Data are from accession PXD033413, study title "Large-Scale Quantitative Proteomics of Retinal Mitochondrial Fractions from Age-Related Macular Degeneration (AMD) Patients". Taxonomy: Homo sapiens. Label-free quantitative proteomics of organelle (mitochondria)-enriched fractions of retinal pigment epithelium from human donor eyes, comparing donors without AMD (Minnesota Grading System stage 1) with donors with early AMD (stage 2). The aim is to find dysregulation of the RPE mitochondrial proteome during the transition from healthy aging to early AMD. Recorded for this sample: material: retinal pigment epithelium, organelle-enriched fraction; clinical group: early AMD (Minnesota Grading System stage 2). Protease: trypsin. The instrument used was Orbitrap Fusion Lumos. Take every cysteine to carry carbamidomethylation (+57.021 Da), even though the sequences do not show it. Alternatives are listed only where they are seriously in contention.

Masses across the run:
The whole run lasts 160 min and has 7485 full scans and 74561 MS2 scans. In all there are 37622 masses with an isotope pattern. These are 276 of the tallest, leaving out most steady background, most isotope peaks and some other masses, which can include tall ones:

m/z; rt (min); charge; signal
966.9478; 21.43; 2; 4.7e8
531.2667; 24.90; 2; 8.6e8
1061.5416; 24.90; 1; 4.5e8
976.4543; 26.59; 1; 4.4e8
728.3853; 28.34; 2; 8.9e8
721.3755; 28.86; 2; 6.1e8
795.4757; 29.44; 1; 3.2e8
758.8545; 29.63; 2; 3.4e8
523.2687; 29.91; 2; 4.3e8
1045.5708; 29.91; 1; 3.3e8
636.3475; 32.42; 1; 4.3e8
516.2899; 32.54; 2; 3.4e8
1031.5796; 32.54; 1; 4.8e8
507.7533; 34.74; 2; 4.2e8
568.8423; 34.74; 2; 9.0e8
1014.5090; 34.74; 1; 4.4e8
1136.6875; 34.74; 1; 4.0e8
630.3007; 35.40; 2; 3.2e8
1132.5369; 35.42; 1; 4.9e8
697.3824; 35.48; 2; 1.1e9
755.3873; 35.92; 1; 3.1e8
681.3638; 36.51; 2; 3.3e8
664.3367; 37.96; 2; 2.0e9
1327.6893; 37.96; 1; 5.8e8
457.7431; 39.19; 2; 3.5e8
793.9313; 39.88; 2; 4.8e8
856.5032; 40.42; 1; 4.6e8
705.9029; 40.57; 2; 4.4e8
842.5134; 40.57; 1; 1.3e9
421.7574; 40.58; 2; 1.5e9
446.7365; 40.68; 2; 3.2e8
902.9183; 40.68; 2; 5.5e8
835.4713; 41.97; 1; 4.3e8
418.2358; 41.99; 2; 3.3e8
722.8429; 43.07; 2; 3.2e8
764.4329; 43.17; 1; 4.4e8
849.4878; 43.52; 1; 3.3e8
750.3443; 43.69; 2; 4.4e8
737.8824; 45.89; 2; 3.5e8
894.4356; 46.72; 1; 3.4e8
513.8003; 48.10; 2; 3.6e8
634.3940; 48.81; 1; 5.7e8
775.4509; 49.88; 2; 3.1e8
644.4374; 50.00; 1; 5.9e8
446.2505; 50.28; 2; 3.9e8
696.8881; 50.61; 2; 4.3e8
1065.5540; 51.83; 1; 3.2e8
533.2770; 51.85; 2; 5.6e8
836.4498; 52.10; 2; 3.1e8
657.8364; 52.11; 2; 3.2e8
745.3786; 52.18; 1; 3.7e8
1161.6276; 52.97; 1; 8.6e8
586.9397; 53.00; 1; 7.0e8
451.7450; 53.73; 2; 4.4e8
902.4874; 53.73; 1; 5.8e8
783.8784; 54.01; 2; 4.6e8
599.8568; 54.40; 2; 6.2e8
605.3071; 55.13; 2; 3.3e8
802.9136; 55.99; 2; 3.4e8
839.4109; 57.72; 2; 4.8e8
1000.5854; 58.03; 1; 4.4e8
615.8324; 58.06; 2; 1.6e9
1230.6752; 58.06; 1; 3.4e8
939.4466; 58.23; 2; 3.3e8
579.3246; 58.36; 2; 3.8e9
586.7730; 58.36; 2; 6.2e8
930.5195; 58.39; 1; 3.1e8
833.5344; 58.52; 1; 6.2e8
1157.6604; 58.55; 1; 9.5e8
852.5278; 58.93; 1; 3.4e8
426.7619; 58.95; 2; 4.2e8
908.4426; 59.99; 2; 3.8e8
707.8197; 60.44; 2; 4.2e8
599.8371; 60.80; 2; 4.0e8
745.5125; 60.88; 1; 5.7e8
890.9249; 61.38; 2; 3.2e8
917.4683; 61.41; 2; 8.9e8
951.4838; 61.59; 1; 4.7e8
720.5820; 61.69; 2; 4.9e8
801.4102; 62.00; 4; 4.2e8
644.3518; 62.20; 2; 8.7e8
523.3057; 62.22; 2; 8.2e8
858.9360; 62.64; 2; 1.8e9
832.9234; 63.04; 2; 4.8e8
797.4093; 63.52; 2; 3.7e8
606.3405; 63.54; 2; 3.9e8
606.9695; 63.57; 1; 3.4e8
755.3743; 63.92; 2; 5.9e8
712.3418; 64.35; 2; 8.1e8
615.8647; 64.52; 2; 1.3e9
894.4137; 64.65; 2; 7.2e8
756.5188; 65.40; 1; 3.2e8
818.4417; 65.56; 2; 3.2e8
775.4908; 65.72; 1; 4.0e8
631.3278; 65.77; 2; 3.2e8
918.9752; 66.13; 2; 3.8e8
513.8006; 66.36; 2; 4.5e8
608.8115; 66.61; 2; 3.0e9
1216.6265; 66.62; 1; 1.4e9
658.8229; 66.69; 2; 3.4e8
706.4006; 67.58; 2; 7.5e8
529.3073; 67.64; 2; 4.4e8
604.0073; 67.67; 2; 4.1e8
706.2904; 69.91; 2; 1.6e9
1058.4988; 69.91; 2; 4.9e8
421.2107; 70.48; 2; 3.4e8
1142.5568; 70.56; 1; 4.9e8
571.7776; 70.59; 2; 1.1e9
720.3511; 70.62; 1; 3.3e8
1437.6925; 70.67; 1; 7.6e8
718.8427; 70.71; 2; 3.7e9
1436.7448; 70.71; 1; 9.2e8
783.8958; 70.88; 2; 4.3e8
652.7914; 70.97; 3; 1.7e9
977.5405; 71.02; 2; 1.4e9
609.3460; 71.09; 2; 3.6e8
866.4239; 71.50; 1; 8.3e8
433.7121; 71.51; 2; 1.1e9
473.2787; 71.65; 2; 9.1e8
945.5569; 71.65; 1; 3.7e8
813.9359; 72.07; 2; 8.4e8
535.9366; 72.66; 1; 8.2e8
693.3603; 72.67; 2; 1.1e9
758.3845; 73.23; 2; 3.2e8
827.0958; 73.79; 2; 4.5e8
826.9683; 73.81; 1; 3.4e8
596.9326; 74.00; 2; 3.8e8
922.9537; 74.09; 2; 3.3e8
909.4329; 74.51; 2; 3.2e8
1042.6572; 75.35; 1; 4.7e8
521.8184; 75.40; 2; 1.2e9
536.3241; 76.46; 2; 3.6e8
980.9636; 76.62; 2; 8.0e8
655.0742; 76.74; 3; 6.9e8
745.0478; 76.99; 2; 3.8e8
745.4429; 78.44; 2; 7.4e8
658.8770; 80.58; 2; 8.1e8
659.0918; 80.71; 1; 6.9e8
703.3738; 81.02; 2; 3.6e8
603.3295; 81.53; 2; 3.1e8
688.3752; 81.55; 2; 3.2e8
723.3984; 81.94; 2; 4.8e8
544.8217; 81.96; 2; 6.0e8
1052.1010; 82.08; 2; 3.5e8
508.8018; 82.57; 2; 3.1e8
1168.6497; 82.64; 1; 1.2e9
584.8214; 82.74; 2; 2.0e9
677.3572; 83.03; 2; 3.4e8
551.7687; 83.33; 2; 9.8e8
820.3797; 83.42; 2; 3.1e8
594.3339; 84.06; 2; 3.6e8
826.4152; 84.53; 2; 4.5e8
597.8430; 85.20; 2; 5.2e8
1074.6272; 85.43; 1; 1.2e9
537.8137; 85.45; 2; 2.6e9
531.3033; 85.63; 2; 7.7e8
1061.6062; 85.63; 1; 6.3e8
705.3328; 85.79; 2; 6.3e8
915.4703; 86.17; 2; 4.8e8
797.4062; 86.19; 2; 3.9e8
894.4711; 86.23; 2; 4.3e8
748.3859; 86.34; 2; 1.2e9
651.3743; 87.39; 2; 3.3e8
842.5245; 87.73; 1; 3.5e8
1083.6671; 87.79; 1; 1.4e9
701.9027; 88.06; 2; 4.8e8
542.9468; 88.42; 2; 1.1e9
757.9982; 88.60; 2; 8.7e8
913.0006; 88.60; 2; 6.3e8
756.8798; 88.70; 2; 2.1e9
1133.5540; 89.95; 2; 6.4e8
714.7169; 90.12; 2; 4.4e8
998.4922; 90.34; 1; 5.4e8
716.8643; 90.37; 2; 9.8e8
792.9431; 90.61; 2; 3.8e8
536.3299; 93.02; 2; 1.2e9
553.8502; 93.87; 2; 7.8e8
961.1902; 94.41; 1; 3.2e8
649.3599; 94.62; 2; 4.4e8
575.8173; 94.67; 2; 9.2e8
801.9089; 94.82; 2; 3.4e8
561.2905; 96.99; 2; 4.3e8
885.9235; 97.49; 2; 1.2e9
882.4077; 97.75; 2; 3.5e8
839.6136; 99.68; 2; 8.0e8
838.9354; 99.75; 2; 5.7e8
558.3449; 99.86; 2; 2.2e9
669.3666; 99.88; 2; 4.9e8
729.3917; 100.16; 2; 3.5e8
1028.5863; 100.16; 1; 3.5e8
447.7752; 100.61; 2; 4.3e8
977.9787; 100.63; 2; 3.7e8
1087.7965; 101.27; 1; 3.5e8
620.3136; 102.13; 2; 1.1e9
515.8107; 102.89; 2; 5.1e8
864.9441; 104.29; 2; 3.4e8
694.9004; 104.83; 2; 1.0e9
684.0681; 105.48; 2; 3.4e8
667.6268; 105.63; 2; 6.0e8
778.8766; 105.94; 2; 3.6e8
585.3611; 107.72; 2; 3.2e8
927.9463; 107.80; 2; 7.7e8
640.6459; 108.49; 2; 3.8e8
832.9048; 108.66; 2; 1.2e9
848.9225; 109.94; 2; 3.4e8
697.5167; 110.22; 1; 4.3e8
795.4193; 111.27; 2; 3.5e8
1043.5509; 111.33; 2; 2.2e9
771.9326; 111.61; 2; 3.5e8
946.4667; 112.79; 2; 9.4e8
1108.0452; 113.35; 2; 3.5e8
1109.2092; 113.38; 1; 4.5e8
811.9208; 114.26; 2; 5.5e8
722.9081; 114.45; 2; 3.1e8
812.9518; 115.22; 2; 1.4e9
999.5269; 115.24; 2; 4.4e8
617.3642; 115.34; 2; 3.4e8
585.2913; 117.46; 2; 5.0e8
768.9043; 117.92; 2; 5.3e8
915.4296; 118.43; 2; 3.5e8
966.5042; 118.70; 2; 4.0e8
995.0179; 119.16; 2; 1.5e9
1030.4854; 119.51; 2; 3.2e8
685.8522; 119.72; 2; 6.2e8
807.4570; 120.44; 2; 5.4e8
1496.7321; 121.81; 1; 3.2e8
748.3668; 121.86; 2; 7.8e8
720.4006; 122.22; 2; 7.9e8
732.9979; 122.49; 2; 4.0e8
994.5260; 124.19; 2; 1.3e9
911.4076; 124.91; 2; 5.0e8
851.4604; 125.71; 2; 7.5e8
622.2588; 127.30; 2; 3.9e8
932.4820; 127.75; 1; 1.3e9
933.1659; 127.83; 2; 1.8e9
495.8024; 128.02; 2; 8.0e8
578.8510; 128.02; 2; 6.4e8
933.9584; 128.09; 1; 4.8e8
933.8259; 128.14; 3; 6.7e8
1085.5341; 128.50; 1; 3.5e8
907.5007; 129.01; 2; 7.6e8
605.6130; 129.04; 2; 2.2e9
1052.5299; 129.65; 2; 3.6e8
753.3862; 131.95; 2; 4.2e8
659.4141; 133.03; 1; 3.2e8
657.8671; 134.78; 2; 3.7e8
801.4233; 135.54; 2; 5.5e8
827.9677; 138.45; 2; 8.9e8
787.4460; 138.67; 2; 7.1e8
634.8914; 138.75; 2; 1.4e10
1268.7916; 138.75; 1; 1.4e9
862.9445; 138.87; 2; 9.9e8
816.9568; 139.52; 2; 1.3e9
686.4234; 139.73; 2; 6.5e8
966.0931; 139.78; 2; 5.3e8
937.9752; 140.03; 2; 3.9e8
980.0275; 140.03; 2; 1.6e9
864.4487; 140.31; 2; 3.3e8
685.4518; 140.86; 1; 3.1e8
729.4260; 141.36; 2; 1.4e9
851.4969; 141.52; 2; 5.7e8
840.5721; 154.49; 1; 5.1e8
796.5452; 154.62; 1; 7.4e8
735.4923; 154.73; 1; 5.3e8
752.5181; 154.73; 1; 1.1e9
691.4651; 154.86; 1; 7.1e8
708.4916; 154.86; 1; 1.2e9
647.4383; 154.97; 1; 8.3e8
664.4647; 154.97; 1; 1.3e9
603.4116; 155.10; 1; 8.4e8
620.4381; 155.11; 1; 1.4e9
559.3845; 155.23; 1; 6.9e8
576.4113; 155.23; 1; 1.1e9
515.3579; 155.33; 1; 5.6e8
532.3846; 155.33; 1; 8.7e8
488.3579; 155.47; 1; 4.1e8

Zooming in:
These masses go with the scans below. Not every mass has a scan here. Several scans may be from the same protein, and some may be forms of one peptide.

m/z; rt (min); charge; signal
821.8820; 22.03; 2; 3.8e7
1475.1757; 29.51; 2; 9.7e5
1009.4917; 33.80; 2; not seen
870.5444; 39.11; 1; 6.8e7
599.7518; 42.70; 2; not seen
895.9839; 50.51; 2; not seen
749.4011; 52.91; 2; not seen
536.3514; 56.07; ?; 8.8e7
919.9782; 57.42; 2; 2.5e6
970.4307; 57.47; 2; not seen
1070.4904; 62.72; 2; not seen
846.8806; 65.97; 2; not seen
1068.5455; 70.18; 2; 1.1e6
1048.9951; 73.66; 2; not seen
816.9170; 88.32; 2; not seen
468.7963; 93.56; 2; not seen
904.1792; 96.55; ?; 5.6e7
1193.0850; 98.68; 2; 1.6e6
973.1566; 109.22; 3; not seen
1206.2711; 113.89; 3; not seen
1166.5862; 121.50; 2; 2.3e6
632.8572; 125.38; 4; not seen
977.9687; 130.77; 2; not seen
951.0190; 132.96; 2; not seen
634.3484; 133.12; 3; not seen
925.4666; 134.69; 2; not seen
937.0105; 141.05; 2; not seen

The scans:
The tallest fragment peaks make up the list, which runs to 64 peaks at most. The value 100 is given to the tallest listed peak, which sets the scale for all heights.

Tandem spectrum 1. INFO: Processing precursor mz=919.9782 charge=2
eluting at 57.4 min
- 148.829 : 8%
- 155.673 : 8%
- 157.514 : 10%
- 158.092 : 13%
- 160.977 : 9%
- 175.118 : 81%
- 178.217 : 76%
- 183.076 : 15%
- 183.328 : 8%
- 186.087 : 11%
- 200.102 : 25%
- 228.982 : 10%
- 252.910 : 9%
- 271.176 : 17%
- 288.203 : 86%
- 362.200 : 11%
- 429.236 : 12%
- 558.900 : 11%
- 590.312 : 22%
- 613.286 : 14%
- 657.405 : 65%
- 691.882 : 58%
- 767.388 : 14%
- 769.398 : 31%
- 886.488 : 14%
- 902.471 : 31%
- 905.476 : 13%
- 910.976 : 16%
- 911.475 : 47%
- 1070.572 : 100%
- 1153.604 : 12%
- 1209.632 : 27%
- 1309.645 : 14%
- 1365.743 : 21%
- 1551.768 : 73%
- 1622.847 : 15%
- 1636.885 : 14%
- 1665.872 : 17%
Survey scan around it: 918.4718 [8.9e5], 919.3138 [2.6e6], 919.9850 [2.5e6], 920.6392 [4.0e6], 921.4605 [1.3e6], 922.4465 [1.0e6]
Annotation:
y(1)-17	158.092
y(1)	175.118
b(2)-17	183.076
b(2)	200.102
y(2)-17	271.176
y(2)	288.203
b(7)	613.286
y(12)^2	691.882
b(15)-18^2	767.388
b(8)	769.398
y(7)	886.488
precursor-18^2	910.976
precursor-17^2	911.475
y(9)	1070.572
y(10)-17	1209.632
b(13)	1309.645
y(12)-17	1365.743
b(15)	1551.768
y(15)-17	1622.847
First choice: AQAGEGVRPSPMQLELR - 0.99

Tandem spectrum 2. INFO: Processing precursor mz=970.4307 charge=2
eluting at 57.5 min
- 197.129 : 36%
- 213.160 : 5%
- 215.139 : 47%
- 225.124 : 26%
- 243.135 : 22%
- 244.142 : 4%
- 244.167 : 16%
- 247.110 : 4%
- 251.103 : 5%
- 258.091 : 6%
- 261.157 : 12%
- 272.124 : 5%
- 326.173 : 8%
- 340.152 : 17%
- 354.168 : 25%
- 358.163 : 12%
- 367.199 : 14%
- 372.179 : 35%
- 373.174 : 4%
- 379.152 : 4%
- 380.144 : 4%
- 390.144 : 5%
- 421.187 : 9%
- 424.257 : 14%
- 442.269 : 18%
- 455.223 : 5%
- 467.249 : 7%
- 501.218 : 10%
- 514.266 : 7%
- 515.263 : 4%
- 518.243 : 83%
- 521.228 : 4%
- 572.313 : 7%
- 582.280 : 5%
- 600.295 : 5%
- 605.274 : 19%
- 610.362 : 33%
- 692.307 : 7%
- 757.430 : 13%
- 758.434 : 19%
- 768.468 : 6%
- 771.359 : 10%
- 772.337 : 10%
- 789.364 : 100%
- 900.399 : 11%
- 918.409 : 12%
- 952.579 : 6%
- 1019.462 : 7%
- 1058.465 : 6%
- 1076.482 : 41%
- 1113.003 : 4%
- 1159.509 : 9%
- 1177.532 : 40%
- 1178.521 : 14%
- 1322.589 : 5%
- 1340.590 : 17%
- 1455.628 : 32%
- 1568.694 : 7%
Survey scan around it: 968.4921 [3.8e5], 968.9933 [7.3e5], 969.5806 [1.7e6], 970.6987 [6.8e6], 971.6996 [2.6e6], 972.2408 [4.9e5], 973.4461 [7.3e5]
Annotation:
a(2)	215.139
b(2)-18	225.124
b(2)	243.135
PC internal	258.091
y(2)	261.157
PSS internal	272.124
EID-18 internal	340.152
b(3)-18	354.168
EID internal	358.163
b(3)	372.179
y(3)	421.187
b(4)-18	467.249
y(4)-17	501.218
y(4)	518.243
EIDY internal	521.228
b(5)-18	582.280
b(5)	600.295
y(5)	605.274
y(6)	692.307
y(7)-18	771.359
y(7)-17	772.337
y(7)	789.364
y(8)-18	900.399
y(8)	918.409
y(9)	1019.462
y(10)-18	1058.465
y(10)	1076.482
y(11)-18	1159.509
y(11)	1177.532
y(12)-18	1322.589
y(12)	1340.590
y(13)	1455.628
y(14)	1568.694
First choice: EIEIDYTGTEPSSPCNK - 0.99

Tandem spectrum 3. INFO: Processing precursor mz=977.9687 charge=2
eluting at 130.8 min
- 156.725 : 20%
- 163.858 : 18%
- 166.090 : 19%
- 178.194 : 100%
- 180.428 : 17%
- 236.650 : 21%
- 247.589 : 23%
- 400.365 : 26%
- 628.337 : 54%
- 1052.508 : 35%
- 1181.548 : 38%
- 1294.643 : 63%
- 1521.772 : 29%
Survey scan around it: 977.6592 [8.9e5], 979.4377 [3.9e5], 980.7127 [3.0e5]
Annotation:
y(6)	628.337
y(9)	1052.508
y(10)	1181.548
y(11)	1294.643
y(13)	1521.772
First choice: SSCVNILENFYPLEGGR - 0.90

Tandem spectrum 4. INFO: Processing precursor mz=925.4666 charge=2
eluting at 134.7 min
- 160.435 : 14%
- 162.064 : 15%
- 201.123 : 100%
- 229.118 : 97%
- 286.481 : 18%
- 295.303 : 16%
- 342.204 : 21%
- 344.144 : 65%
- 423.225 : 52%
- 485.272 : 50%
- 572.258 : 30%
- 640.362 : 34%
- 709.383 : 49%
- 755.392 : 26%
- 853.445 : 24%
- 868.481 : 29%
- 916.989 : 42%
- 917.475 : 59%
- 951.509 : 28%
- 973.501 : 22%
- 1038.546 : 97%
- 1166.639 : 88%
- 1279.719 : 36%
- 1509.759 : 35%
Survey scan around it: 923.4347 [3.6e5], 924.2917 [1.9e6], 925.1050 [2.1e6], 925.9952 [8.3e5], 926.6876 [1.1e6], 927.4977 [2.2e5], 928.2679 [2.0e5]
Annotation:
a(2)	201.123
b(2)	229.118
b(3)	342.204
b(7)	755.392
b(8)	868.481
First choice: LDLENAVLMQELMAMK via the M+1 peak - 0.35; something unlisted - 0.65

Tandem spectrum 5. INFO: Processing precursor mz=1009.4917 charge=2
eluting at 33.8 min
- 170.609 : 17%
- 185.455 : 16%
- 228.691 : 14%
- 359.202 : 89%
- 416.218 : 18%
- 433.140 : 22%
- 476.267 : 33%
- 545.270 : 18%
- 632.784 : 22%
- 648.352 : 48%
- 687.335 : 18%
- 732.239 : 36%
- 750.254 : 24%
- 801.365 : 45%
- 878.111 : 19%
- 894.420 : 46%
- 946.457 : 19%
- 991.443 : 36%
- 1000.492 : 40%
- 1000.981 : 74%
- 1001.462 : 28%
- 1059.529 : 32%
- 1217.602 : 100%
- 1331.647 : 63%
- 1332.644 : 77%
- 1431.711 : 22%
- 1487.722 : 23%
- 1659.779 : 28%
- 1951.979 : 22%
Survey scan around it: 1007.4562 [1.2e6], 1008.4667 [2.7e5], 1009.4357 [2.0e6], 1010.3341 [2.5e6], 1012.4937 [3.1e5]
Annotation:
y(3)	359.202
b(4)	416.218
y(5)	545.270
b(7)	687.335
b(8)	801.365
y(9)	946.457
precursor-18^2	1000.492
precursor-17^2	1000.981
y(10)	1059.529
y(12)	1217.602
y(13)	1331.647
y(13)+i	1332.644
y(15)	1487.722
b(17)	1659.779
First choice: KGTEN[Deamidated]GVNGTLTSNVADSPR - 0.70; KGTENGVN[Deamidated]GTLTSNVADSPR - 0.15; something unlisted - 0.15
Localization is not certain.

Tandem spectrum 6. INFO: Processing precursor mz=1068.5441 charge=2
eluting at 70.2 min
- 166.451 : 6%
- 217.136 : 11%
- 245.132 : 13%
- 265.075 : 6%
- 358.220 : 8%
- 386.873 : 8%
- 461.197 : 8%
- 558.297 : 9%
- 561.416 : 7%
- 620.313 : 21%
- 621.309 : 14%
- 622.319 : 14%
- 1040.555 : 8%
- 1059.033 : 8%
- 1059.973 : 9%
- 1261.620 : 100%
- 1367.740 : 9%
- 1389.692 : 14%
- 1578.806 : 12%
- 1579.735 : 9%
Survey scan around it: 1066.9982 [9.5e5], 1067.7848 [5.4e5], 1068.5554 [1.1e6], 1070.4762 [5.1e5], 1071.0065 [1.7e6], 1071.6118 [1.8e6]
Annotation:
a(2)	217.136
b(2)	245.132
b(3)	358.220
b(5)	558.297
precursor-18^2	1059.033
y(11)	1261.620
First choice: MLLEASTKPEMSTVINNTR via the M+1 peak - 0.90

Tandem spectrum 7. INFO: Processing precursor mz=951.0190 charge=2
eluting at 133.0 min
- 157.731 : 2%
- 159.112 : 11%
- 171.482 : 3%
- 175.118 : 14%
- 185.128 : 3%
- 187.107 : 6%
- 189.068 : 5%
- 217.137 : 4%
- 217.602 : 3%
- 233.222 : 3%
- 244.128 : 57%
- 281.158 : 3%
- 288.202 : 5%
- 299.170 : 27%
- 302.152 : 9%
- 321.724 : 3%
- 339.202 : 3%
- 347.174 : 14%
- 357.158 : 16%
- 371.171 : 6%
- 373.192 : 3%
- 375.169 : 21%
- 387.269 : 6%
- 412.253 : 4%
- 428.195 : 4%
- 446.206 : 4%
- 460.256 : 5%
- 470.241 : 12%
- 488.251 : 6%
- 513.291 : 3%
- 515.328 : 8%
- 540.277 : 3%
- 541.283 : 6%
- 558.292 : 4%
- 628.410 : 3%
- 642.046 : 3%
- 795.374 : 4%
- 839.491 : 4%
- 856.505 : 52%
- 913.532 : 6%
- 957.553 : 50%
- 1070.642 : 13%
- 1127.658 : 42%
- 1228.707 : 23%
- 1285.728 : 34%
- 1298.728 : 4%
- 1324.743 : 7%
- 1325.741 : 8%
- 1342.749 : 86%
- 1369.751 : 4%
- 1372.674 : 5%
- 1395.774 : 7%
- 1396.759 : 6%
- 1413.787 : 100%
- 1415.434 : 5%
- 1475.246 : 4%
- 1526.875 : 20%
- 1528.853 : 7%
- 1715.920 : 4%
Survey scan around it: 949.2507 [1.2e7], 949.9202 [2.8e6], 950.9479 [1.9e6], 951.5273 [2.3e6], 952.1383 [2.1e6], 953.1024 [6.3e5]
Annotation:
a(2)	159.112
y(1)	175.118
IA internal	185.128
b(2)	187.107
GM internal	189.068
b(3)	244.128
y(2)	288.202
IAGG internal	299.170
GMI internal	302.152
a(4)	347.174
b(4)-18	357.158
MLQ internal	373.192
b(4)	375.169
y(3)	387.269
a(5)	460.256
b(5)-18	470.241
b(5)	488.251
y(4)	515.328
b(6)-18	541.283
y(5)	628.410
y(7)	856.505
y(8)	957.553
y(9)	1070.642
y(10)	1127.658
y(11)	1228.707
y(12)	1285.728
y(13)-18	1324.743
y(13)-18+i	1325.741
y(13)	1342.749
y(14)-18	1395.774
y(14)-17	1396.759
y(14)	1413.787
y(15)	1526.875
First choice: SVGMIAGGTGITPMLQVIR - 0.99

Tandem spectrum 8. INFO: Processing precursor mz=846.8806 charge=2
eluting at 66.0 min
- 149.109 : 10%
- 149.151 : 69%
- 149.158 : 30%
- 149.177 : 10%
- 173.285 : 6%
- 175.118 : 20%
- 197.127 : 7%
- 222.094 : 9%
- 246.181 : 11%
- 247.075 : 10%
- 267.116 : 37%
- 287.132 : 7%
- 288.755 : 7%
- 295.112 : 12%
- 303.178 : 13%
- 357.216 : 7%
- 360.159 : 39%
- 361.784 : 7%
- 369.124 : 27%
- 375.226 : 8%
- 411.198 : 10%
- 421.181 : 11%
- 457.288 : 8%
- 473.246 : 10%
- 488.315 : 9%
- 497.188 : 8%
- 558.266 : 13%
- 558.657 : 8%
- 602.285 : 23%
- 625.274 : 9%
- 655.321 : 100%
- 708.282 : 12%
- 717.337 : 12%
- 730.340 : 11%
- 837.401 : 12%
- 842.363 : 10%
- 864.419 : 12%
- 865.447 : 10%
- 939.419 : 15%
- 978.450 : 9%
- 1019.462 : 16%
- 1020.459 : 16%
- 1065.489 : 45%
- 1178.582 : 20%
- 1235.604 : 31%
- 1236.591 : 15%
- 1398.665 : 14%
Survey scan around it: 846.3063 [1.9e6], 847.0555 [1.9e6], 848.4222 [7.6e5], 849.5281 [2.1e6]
Annotation:
y(1)	175.118
a(2)	267.116
b(2)	295.112
b(4)-18	497.188
y(5)	717.337
y(6)	864.419
y(7)	978.450
y(8)	1065.489
y(9)	1178.582
y(10)	1235.604
y(11)	1398.665
First choice: MYYGLSNFYQNHR - 0.99

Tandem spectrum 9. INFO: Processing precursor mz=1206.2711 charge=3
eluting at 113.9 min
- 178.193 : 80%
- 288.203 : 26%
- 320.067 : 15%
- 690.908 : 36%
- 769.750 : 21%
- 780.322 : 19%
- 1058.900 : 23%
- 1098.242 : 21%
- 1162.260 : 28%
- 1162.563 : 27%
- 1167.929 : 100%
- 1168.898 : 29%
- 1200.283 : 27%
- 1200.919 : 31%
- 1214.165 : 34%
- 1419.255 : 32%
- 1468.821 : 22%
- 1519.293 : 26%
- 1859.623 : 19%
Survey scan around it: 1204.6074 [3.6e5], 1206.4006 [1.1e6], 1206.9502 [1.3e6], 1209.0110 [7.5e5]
Annotation:
y(2)	288.203
y(11)^2	690.908
b(7)	780.322
y(29)^3	1167.929
precursor-18^3	1200.283
y(20)^2	1214.165
y(23)^2	1419.255
y(25)^2	1519.293
First choice: DPDDHTVCHLLFANQTEKDILLRPELEELR - 0.60; something unlisted - 0.40

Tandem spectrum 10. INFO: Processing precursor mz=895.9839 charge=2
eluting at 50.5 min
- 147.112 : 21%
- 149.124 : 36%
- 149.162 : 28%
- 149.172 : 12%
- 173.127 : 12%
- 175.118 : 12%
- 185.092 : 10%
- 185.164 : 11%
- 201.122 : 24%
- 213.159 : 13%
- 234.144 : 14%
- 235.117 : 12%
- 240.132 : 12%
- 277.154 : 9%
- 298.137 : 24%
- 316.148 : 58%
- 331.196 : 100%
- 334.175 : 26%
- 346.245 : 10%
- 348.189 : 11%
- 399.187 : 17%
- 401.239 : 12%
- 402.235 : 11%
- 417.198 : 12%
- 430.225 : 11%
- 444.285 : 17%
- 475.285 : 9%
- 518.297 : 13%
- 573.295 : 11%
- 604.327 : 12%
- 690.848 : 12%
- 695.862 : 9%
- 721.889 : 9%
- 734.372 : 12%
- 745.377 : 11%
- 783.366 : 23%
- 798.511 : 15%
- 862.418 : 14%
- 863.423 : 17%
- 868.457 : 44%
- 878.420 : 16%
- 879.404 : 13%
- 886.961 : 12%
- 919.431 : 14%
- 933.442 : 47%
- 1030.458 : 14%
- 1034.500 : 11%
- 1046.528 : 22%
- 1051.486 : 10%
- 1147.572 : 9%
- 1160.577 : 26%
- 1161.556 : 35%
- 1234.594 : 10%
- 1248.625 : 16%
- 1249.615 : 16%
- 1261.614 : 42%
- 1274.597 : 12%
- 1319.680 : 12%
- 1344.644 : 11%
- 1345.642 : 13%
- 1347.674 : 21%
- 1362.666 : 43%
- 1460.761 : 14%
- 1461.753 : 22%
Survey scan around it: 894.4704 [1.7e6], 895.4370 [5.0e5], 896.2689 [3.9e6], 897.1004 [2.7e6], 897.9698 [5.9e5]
Annotation:
y(1)	147.112
a(2)	185.164
b(2)	213.159
y(2)	234.144
y(3)	331.196
y(4)	444.285
y(13)^2	690.848
b(14)-18^2	721.889
b(7)	734.372
precursor-18^2	886.961
b(12)	1248.625
a(13)	1319.680
b(13)	1347.674
y(13)-18	1362.666
b(14)	1460.761
b(14)+i	1461.753
First choice: LVTPHGESEQIGVIPSK - 0.99
Probable second peptide in the scan: ISDLTTNLAEEEEKAK [z=2] - b(2) 201.122, b(3) 316.148, y(3) 346.245, y(4) 475.285, y(5) 604.327, y(8) 933.442, y(9) 1046.528, y(10) 1160.577, y(11) 1261.614

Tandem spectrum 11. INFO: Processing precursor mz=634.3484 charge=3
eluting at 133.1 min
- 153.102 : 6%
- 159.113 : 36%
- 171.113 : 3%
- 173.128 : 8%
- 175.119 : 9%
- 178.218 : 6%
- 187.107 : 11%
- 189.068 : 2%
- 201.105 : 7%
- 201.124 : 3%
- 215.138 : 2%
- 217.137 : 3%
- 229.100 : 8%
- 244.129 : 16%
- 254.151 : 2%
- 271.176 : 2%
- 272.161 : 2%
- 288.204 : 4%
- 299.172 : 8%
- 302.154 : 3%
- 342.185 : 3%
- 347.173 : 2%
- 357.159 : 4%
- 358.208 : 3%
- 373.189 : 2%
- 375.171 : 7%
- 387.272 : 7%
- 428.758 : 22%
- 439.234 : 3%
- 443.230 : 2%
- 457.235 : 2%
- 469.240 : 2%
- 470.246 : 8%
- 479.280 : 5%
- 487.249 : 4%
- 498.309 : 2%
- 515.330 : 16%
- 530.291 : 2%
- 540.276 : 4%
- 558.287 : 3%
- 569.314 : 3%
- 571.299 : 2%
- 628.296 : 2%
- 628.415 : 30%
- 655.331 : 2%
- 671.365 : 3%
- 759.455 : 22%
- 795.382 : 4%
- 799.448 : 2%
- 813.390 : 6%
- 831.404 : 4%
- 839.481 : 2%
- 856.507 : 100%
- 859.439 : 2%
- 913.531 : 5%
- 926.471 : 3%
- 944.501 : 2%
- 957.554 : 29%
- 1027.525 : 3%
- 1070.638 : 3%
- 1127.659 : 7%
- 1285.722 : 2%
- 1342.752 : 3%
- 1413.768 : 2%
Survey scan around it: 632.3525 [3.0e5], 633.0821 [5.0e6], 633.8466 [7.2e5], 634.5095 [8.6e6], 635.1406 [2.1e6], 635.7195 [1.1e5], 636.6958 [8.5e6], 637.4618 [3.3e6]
The same neutral mass as scan 7, at another charge and at about the same time. Recurring here: that scan's y(4), y(5), y(7), y(8), y(9), y(10), y(12) and y(13).
Annotation:
a(2)	159.113
GI internal	171.113
y(1)	175.119
b(2)	187.107
GM internal	189.068
PM-28 internal	201.105
IT internal	215.138
PM internal	229.100
b(3)	244.129
TGI-18 internal	254.151
y(2)-17	271.176
TGI internal	272.161
y(2)	288.204
IAGG internal	299.172
GMI internal	302.154
PML internal	342.185
a(4)	347.173
b(4)-18	357.159
MLQ internal	373.189
b(4)	375.171
y(3)	387.272
y(7)^2	428.758
ITPM internal	443.230
b(5)-18	470.246
y(8)^2	479.280
y(4)-17	498.309
y(4)	515.330
PMLQV internal	569.314
y(5)	628.415
y(6)	759.455
b(10)-18	813.390
b(10)	831.404
y(7)-17	839.481
y(7)	856.507
b(11)-18	926.471
y(8)	957.554
b(12)-18	1027.525
y(9)	1070.638
y(10)	1127.659
y(12)	1285.722
y(13)	1342.752
First choice: SVGMIAGGTGITPMLQVIR - 0.99

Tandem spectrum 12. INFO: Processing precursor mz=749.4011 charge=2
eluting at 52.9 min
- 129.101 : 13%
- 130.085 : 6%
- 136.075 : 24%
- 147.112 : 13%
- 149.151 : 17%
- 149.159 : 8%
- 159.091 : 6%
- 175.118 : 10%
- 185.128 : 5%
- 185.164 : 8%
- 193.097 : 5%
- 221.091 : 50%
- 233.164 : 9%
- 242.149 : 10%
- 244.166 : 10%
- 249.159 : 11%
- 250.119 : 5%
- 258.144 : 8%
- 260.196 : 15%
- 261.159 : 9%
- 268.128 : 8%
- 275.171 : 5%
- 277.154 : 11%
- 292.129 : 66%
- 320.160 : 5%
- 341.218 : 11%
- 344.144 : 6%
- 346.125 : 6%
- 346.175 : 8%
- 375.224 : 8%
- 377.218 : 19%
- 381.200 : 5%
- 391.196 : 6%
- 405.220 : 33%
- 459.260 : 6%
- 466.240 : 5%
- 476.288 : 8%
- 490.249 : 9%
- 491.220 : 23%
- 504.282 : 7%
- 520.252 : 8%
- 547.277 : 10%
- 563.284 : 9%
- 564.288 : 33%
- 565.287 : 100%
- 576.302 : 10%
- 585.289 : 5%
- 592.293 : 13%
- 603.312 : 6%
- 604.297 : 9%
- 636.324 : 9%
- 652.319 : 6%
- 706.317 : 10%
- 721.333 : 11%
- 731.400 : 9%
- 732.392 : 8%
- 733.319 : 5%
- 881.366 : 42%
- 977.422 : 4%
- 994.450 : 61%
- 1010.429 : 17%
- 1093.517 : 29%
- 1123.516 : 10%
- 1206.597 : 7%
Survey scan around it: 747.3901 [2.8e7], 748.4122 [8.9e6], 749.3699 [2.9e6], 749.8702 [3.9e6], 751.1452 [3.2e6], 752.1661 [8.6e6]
Annotation: none made
First choice: no confident match

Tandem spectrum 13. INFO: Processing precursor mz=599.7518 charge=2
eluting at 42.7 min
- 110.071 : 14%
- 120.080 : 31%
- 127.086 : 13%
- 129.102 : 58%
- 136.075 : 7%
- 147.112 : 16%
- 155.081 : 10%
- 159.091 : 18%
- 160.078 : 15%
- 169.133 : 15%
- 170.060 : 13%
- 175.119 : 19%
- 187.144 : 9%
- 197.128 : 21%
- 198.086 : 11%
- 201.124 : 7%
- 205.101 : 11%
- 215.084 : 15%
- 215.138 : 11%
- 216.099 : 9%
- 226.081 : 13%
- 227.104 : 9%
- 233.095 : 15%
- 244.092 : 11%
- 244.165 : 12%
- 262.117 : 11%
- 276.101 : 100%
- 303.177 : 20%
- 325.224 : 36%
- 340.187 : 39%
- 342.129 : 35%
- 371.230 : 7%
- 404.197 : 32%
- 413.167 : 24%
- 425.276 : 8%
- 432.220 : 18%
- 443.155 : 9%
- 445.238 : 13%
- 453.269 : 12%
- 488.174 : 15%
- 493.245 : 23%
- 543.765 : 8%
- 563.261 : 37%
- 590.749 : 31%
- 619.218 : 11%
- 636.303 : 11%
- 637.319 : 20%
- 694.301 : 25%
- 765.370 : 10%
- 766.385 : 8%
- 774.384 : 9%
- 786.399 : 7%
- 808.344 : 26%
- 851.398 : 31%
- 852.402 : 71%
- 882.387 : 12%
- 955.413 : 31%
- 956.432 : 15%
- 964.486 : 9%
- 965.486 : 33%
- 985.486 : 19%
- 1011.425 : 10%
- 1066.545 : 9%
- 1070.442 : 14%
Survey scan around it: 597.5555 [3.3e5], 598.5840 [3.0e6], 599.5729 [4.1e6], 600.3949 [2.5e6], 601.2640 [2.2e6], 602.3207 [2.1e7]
Annotation:
imm F	120.080
y(1)	175.119
a(2)	216.099
b(2)-18	226.081
b(2)	244.092
y(2)	303.177
y(3)	432.220
b(4)-17	488.174
y(4)	563.261
precursor-18^2	590.749
b(5)-17	619.218
y(5)	694.301
y(6)	808.344
y(7)	955.413
y(8)	1070.442
First choice: QDFNMMEQR - 0.99

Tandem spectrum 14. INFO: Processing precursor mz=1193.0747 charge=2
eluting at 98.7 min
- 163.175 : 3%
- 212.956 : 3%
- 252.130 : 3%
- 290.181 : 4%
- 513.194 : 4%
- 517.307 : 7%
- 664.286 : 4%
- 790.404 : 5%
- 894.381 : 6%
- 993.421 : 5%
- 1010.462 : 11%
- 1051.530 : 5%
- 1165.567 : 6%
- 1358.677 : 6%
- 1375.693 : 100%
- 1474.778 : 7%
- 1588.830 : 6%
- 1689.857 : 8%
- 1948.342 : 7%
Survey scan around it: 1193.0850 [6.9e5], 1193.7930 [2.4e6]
Annotation:
y(2)	290.181
y(4)	517.307
y(7)	790.404
b(9)-17	993.421
b(9)	1010.462
y(9)	1051.530
y(10)	1165.567
y(12)-17	1358.677
y(12)	1375.693
y(13)	1474.778
y(14)	1588.830
y(15)	1689.857
First choice: YAFGQETNVPLNNFSADQVTR[Methyl] - 0.40; something unlisted - 0.60

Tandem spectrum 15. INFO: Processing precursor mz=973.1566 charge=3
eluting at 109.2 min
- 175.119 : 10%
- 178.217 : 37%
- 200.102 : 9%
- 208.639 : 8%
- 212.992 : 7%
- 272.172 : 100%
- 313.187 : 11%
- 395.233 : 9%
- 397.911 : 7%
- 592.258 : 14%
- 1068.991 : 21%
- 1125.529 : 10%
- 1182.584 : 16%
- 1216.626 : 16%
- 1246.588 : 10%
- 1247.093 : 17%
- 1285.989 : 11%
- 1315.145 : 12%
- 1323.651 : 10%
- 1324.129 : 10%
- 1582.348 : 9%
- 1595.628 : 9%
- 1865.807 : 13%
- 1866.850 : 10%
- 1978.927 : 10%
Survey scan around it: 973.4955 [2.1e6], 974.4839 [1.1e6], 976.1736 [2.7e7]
Annotation:
y(1)	175.119
b(2)	200.102
y(2)	272.172
b(3)	313.187
y(19)^2	1068.991
y(20)^2	1125.529
y(22)^2	1246.588
y(22)^2+i	1247.093
b(24)-17^2	1315.145
b(24)^2	1323.651
First choice: QALLELLGACQEAPRPHLGEFEADPR - 0.90

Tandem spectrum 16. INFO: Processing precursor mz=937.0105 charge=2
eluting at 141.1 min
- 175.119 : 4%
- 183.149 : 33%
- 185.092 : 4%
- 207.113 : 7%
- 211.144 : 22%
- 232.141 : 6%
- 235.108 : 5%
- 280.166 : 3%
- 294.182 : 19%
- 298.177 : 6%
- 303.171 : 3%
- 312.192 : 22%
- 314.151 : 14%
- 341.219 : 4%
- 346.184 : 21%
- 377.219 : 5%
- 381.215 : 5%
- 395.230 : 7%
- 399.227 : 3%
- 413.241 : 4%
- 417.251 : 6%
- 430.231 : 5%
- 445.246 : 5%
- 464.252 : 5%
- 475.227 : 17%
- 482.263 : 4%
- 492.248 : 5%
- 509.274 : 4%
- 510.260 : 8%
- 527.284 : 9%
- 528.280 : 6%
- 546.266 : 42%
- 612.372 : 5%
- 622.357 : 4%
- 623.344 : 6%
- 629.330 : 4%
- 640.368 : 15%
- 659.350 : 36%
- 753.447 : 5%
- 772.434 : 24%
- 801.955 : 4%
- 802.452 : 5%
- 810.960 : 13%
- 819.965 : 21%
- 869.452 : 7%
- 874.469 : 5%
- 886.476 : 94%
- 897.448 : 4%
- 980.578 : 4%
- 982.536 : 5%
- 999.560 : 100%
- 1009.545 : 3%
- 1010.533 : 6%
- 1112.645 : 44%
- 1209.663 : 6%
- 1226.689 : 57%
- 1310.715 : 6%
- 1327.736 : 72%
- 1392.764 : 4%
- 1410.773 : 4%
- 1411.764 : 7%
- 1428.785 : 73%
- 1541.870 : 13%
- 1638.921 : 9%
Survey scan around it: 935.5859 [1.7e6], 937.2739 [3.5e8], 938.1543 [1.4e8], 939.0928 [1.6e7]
Annotation:
y(1)	175.119
PL-28 internal	183.149
SP internal	185.092
a(2)	207.113
PL internal	211.144
y(2)	232.141
b(2)	235.108
SPL-18 internal	280.166
PLT-18 internal	294.182
SPL internal	298.177
PLT internal	312.192
b(3)-18	314.151
NLI internal	341.219
y(3)	346.184
SPLT internal	399.227
PLTT internal	413.241
a(4)	417.251
LTTN internal	430.231
b(4)	445.246
y(4)	475.227
PLTTN internal	527.284
b(5)-18	528.280
y(5)	546.266
b(6)-18	629.330
PLTTNL internal	640.368
y(6)	659.350
y(7)	772.434
y(15)-18^2	810.960
y(15)^2	819.965
y(8)-17	869.452
b(8)	874.469
y(8)	886.476
y(9)-17	982.536
y(9)	999.560
y(10)	1112.645
y(11)-17	1209.663
y(11)	1226.689
y(13)-18	1410.773
y(13)-17	1411.764
y(13)	1428.785
y(14)	1541.870
y(15)	1638.921
First choice: FSPLTTNLINLLAENGR - 0.99

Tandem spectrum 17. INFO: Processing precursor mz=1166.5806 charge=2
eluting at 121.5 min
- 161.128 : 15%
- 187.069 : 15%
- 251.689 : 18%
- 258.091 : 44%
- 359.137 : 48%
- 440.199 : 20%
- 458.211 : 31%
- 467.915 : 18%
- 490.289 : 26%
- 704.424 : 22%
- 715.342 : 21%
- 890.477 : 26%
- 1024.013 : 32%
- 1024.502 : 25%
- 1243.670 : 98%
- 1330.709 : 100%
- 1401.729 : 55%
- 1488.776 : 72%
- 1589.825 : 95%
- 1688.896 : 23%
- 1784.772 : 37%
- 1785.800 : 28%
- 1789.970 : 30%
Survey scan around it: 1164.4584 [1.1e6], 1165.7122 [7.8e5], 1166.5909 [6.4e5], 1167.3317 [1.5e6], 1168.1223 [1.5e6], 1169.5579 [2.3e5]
Annotation:
b(2)	187.069
PC internal	258.091
PCT internal	359.137
y(4)	490.289
y(6)	704.424
y(19)^2	1024.013
y(11)	1243.670
y(12)	1330.709
y(13)	1401.729
y(14)	1488.776
y(15)	1589.825
y(16)	1688.896
y(17)	1789.970
First choice: GEVPCTVTSASPLEEATLSE[Methyl]LK - 0.75; GEVPCTVTSASPLEEATLSELK[Methyl] - 0.05; something unlisted - 0.20
Localization is not certain.

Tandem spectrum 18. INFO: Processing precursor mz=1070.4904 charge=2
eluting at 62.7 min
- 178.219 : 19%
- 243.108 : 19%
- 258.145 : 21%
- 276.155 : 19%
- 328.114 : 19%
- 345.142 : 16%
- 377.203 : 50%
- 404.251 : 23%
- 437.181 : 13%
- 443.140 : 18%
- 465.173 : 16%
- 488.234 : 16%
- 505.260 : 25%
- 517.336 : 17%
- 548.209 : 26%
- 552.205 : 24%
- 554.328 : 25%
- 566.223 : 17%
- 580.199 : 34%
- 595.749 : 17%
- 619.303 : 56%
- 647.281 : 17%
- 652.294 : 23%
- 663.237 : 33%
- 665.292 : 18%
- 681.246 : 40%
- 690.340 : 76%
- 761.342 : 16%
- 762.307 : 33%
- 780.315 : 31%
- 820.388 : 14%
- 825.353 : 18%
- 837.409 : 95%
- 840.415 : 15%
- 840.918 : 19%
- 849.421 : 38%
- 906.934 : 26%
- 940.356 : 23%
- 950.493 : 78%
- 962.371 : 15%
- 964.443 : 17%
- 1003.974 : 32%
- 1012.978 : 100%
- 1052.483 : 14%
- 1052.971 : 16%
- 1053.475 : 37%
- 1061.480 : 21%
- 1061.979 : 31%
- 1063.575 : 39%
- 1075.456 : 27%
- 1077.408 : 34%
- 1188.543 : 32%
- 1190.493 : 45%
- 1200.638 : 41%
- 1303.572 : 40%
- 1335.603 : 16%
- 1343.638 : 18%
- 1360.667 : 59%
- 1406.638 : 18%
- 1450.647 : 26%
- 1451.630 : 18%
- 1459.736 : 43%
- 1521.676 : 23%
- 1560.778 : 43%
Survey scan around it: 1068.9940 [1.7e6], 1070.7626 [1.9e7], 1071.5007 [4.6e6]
Annotation:
NQ internal	243.108
y(2)-18	258.145
y(2)	276.155
b(3)	328.114
y(3)	377.203
b(4)	443.140
PDDH internal	465.173
y(4)-17	488.234
y(4)	505.260
a(5)	552.205
PDDHT internal	566.223
b(5)	580.199
b(10)^2	595.749
y(5)	619.303
b(11)^2	652.294
b(6)-18	663.237
PDDHTV internal	665.292
b(6)	681.246
y(6)	690.340
b(13)^2	761.342
b(7)-18	762.307
b(7)	780.315
y(7)-17	820.388
y(7)	837.409
y(14)-18^2	840.415
y(14)-17^2	840.918
y(14)^2	849.421
y(15)^2	906.934
y(8)	950.493
y(16)^2	964.443
y(17)-18^2	1003.974
y(17)^2	1012.978
precursor-18^2	1061.480
precursor-17^2	1061.979
y(9)	1063.575
b(9)	1077.408
b(10)	1190.493
y(10)	1200.638
b(11)	1303.572
y(11)-17	1343.638
y(11)	1360.667
b(12)	1450.647
y(12)	1459.736
b(13)	1521.676
y(13)	1560.778
First choice: DPDDHTVCHLLFANQTEK - 0.99

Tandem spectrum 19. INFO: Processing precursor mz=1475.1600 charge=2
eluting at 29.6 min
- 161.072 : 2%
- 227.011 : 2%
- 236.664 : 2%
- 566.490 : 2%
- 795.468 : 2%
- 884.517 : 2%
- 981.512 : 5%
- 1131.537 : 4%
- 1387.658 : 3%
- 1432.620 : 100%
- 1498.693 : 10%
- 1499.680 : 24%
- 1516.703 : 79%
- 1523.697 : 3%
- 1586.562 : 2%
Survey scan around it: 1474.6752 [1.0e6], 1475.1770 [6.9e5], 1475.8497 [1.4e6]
Annotation: none made
First choice: no peptide assigned

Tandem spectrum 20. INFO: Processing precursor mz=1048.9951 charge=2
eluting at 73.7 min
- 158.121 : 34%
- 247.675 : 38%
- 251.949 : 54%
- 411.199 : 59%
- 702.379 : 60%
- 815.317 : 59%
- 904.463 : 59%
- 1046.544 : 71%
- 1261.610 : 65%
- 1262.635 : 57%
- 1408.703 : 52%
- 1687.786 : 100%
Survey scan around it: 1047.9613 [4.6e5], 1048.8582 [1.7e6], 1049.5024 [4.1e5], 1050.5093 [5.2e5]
Annotation:
b(5)	411.199
y(7)	702.379
y(9)	904.463
y(11)	1046.544
y(14)	1408.703
First choice: GPNAAYDFSQAATTGELAANK - 0.90

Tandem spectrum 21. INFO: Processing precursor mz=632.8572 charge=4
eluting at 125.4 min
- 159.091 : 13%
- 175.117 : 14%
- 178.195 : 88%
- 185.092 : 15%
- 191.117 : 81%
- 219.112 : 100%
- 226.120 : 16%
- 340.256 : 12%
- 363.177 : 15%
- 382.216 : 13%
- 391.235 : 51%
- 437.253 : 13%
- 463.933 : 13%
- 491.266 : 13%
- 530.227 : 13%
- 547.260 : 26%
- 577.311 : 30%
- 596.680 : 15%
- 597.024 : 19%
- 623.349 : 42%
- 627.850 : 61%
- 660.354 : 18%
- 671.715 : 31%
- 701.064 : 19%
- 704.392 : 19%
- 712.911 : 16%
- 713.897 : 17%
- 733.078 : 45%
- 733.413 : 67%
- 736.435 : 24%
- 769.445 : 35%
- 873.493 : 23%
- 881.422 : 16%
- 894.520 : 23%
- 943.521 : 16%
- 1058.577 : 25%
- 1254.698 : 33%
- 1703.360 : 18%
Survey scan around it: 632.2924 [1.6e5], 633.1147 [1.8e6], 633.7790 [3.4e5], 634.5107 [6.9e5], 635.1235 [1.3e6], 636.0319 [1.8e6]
Annotation:
PS internal	185.092
a(2)	191.117
b(2)	219.112
PQ internal	226.120
PQH internal	363.177
y(7)^2	437.253
PSPQH internal	547.260
y(16)^3	596.680
y(5)	623.349
y(11)^2	627.850
y(18)^3	671.715
y(13)-17^2	704.392
y(13)^2	712.911
y(20)^3	733.078
y(20)^3+i	733.413
y(6)	736.435
y(14)^2	769.445
y(7)	873.493
y(16)^2	894.520
y(9)	1058.577
y(11)	1254.698
First choice: FALPSPQHILGLPVGQHIYLSAR[Methyl] - 0.55; something unlisted - 0.45

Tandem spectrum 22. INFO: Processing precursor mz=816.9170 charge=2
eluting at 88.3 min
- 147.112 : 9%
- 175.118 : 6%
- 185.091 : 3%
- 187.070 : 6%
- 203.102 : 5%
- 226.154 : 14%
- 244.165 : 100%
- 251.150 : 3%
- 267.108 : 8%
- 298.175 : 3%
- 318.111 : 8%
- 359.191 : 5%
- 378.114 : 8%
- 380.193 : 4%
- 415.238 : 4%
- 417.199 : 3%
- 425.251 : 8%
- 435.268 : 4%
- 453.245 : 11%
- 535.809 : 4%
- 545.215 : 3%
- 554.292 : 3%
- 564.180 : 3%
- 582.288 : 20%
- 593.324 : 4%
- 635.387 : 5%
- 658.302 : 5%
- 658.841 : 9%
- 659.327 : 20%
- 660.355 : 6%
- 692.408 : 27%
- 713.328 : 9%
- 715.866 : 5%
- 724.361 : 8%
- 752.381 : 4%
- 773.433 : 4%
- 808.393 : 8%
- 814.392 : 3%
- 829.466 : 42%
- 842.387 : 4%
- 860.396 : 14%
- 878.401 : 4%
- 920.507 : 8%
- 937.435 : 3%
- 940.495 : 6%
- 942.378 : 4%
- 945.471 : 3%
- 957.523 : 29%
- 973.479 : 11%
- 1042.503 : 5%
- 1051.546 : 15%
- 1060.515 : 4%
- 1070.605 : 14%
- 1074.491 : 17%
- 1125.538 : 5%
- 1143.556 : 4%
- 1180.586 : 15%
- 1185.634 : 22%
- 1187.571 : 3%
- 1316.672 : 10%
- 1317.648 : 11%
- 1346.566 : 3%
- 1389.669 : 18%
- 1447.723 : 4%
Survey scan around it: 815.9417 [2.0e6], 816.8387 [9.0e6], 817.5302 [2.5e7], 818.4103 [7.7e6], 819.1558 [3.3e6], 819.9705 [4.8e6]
Annotation:
y(1)	147.112
b(2)-18	185.091
b(2)	203.102
y(2)-18	226.154
y(2)	244.165
IH internal	251.150
HE internal	267.108
b(3)-18	298.175
y(3)	359.191
IHE internal	380.193
STLD internal	417.199
a(4)	425.251
b(4)	453.245
HEMF internal	545.215
a(5)	554.292
b(5)	582.288
y(11)^2	659.327
y(6)	660.355
b(6)	713.328
y(12)^2	715.866
y(7)	773.433
b(7)-18	842.387
b(7)	860.396
y(8)	920.507
b(8)	973.479
b(9)-18	1042.503
y(9)	1051.546
b(9)	1060.515
b(10)-18	1143.556
y(10)	1180.586
y(11)	1317.648
b(12)	1389.669
First choice: TTIHEMFLSTLDPK - 0.99
Probable second peptide in the scan: GEMMDLQHGSLFLR [z=2] - y(1) 175.118, b(2) 187.070, b(3) 318.111, y(3) 435.268, b(5) 564.180, y(5) 635.387, y(6) 692.408, y(7) 829.466, b(8) 942.378, y(8) 957.523, y(9) 1070.605, y(10) 1185.634, y(11) 1316.672, y(12) 1447.723

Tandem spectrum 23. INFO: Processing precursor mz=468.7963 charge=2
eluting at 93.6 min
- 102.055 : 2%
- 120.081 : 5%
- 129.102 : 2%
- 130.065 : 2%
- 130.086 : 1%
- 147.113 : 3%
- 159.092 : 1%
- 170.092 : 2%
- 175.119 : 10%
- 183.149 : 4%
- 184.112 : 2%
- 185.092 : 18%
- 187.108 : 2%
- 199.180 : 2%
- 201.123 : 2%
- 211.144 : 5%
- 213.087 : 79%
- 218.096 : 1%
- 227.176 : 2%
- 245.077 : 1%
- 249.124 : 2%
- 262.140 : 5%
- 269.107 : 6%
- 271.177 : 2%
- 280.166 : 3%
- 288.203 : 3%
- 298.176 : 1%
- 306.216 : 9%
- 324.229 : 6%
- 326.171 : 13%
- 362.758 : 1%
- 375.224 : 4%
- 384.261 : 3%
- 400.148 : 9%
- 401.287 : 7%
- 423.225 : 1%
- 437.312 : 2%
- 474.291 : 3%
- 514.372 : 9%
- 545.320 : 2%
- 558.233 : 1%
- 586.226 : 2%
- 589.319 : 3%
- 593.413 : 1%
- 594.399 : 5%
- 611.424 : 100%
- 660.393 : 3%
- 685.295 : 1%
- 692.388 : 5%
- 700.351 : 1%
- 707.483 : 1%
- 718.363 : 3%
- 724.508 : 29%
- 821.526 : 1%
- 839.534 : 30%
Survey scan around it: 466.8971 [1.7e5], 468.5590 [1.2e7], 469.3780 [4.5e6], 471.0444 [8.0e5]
Annotation:
y(1)	175.119
LP-28 internal	183.149
a(2)	185.092
IL-28 internal	199.180
LP internal	211.144
b(2)	213.087
IL internal	227.176
y(2)-17	271.177
y(2)	288.203
a(3)	298.176
y(5)^2	306.216
LPI internal	324.229
b(3)	326.171
y(6)^2	362.758
y(3)-17	384.261
y(3)	401.287
b(4)	423.225
LPIL internal	437.312
y(4)	514.372
y(5)-17	594.399
y(5)	611.424
y(6)-17	707.483
y(6)	724.508
y(7)-18	821.526
y(7)	839.534
First choice: PDLPILIR - 0.99

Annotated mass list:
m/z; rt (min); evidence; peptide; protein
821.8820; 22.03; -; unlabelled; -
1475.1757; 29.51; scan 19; unlabelled; -
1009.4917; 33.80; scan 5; KGTEN[Deamidated]GVNGTLTSNVADSPR (site uncertain); TRAM1
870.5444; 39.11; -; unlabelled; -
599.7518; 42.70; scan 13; QDFNMMEQR; ADD3
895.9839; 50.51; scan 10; LVTPHGESEQIGVIPSK; DLG3
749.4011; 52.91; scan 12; unlabelled; -
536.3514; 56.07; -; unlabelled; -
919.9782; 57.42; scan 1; AQAGEGVRPSPMQLELR; PDXK
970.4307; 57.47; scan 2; EIEIDYTGTEPSSPCNK; TMEM30A
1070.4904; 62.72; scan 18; DPDDHTVCHLLFANQTEK; CYB5R3
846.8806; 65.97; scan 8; MYYGLSNFYQNHR; TMEM30A
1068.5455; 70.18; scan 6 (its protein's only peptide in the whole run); MLLEASTKPEMSTVINNTR via the M+1 peak; SERAC1 (rests on one peptide)
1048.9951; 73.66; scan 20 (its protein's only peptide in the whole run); GPNAAYDFSQAATTGELAANK; MAGED1 (rests on one peptide)
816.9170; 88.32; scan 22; TTIHEMFLSTLDPK; ACOT9
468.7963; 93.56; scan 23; PDLPILIR; NDUFA2
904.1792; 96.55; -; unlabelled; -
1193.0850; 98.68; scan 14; YAFGQETNVPLNNFSADQVTR[Methyl] (only a guess); NDUFA2, if the peptide is right
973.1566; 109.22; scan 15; QALLELLGACQEAPRPHLGEFEADPR; CMPK2
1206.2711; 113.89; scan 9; DPDDHTVCHLLFANQTEKDILLRPELEELR (uncertain); CYB5R3, if the peptide is right
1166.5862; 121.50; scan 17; GEVPCTVTSASPLEEATLSE[Methyl]LK (site uncertain); ATP5PO
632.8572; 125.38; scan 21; FALPSPQHILGLPVGQHIYLSAR[Methyl] (uncertain); CYB5R3, if the peptide is right
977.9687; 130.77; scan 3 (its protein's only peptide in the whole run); SSCVNILENFYPLEGGR; ABCB9 (rests on one peptide)
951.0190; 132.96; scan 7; SVGMIAGGTGITPMLQVIR; CYB5R3
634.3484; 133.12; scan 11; SVGMIAGGTGITPMLQVIR; CYB5R3
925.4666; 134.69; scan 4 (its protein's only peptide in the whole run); LDLENAVLMQELMAMK via the M+1 peak (only a guess); MCC, if the peptide is right (rests on one peptide)
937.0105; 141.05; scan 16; FSPLTTNLINLLAENGR; ATP5PO

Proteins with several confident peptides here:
- Scans 2 and 8: 2 peptides of Cell cycle control protein 50A (TMEM30A, Q9NV96). These scans cover residues 77-93 and 120-132 of its 361 residues.
- Scans 7, 11 and 18: 2 peptides of NADH-cytochrome b5 reductase 3 (CYB5R3, P00387). These scans cover residues 174-192 and 197-214 of its 301 residues. Scans 9 and 21 may belong here too.
- Scans 16 and 17: 2 peptides of ATP synthase peripheral stalk subunit OSCP, mitochondrial (ATP5PO, P48047). These scans cover residues 101-117 and 137-158 of its 213 residues.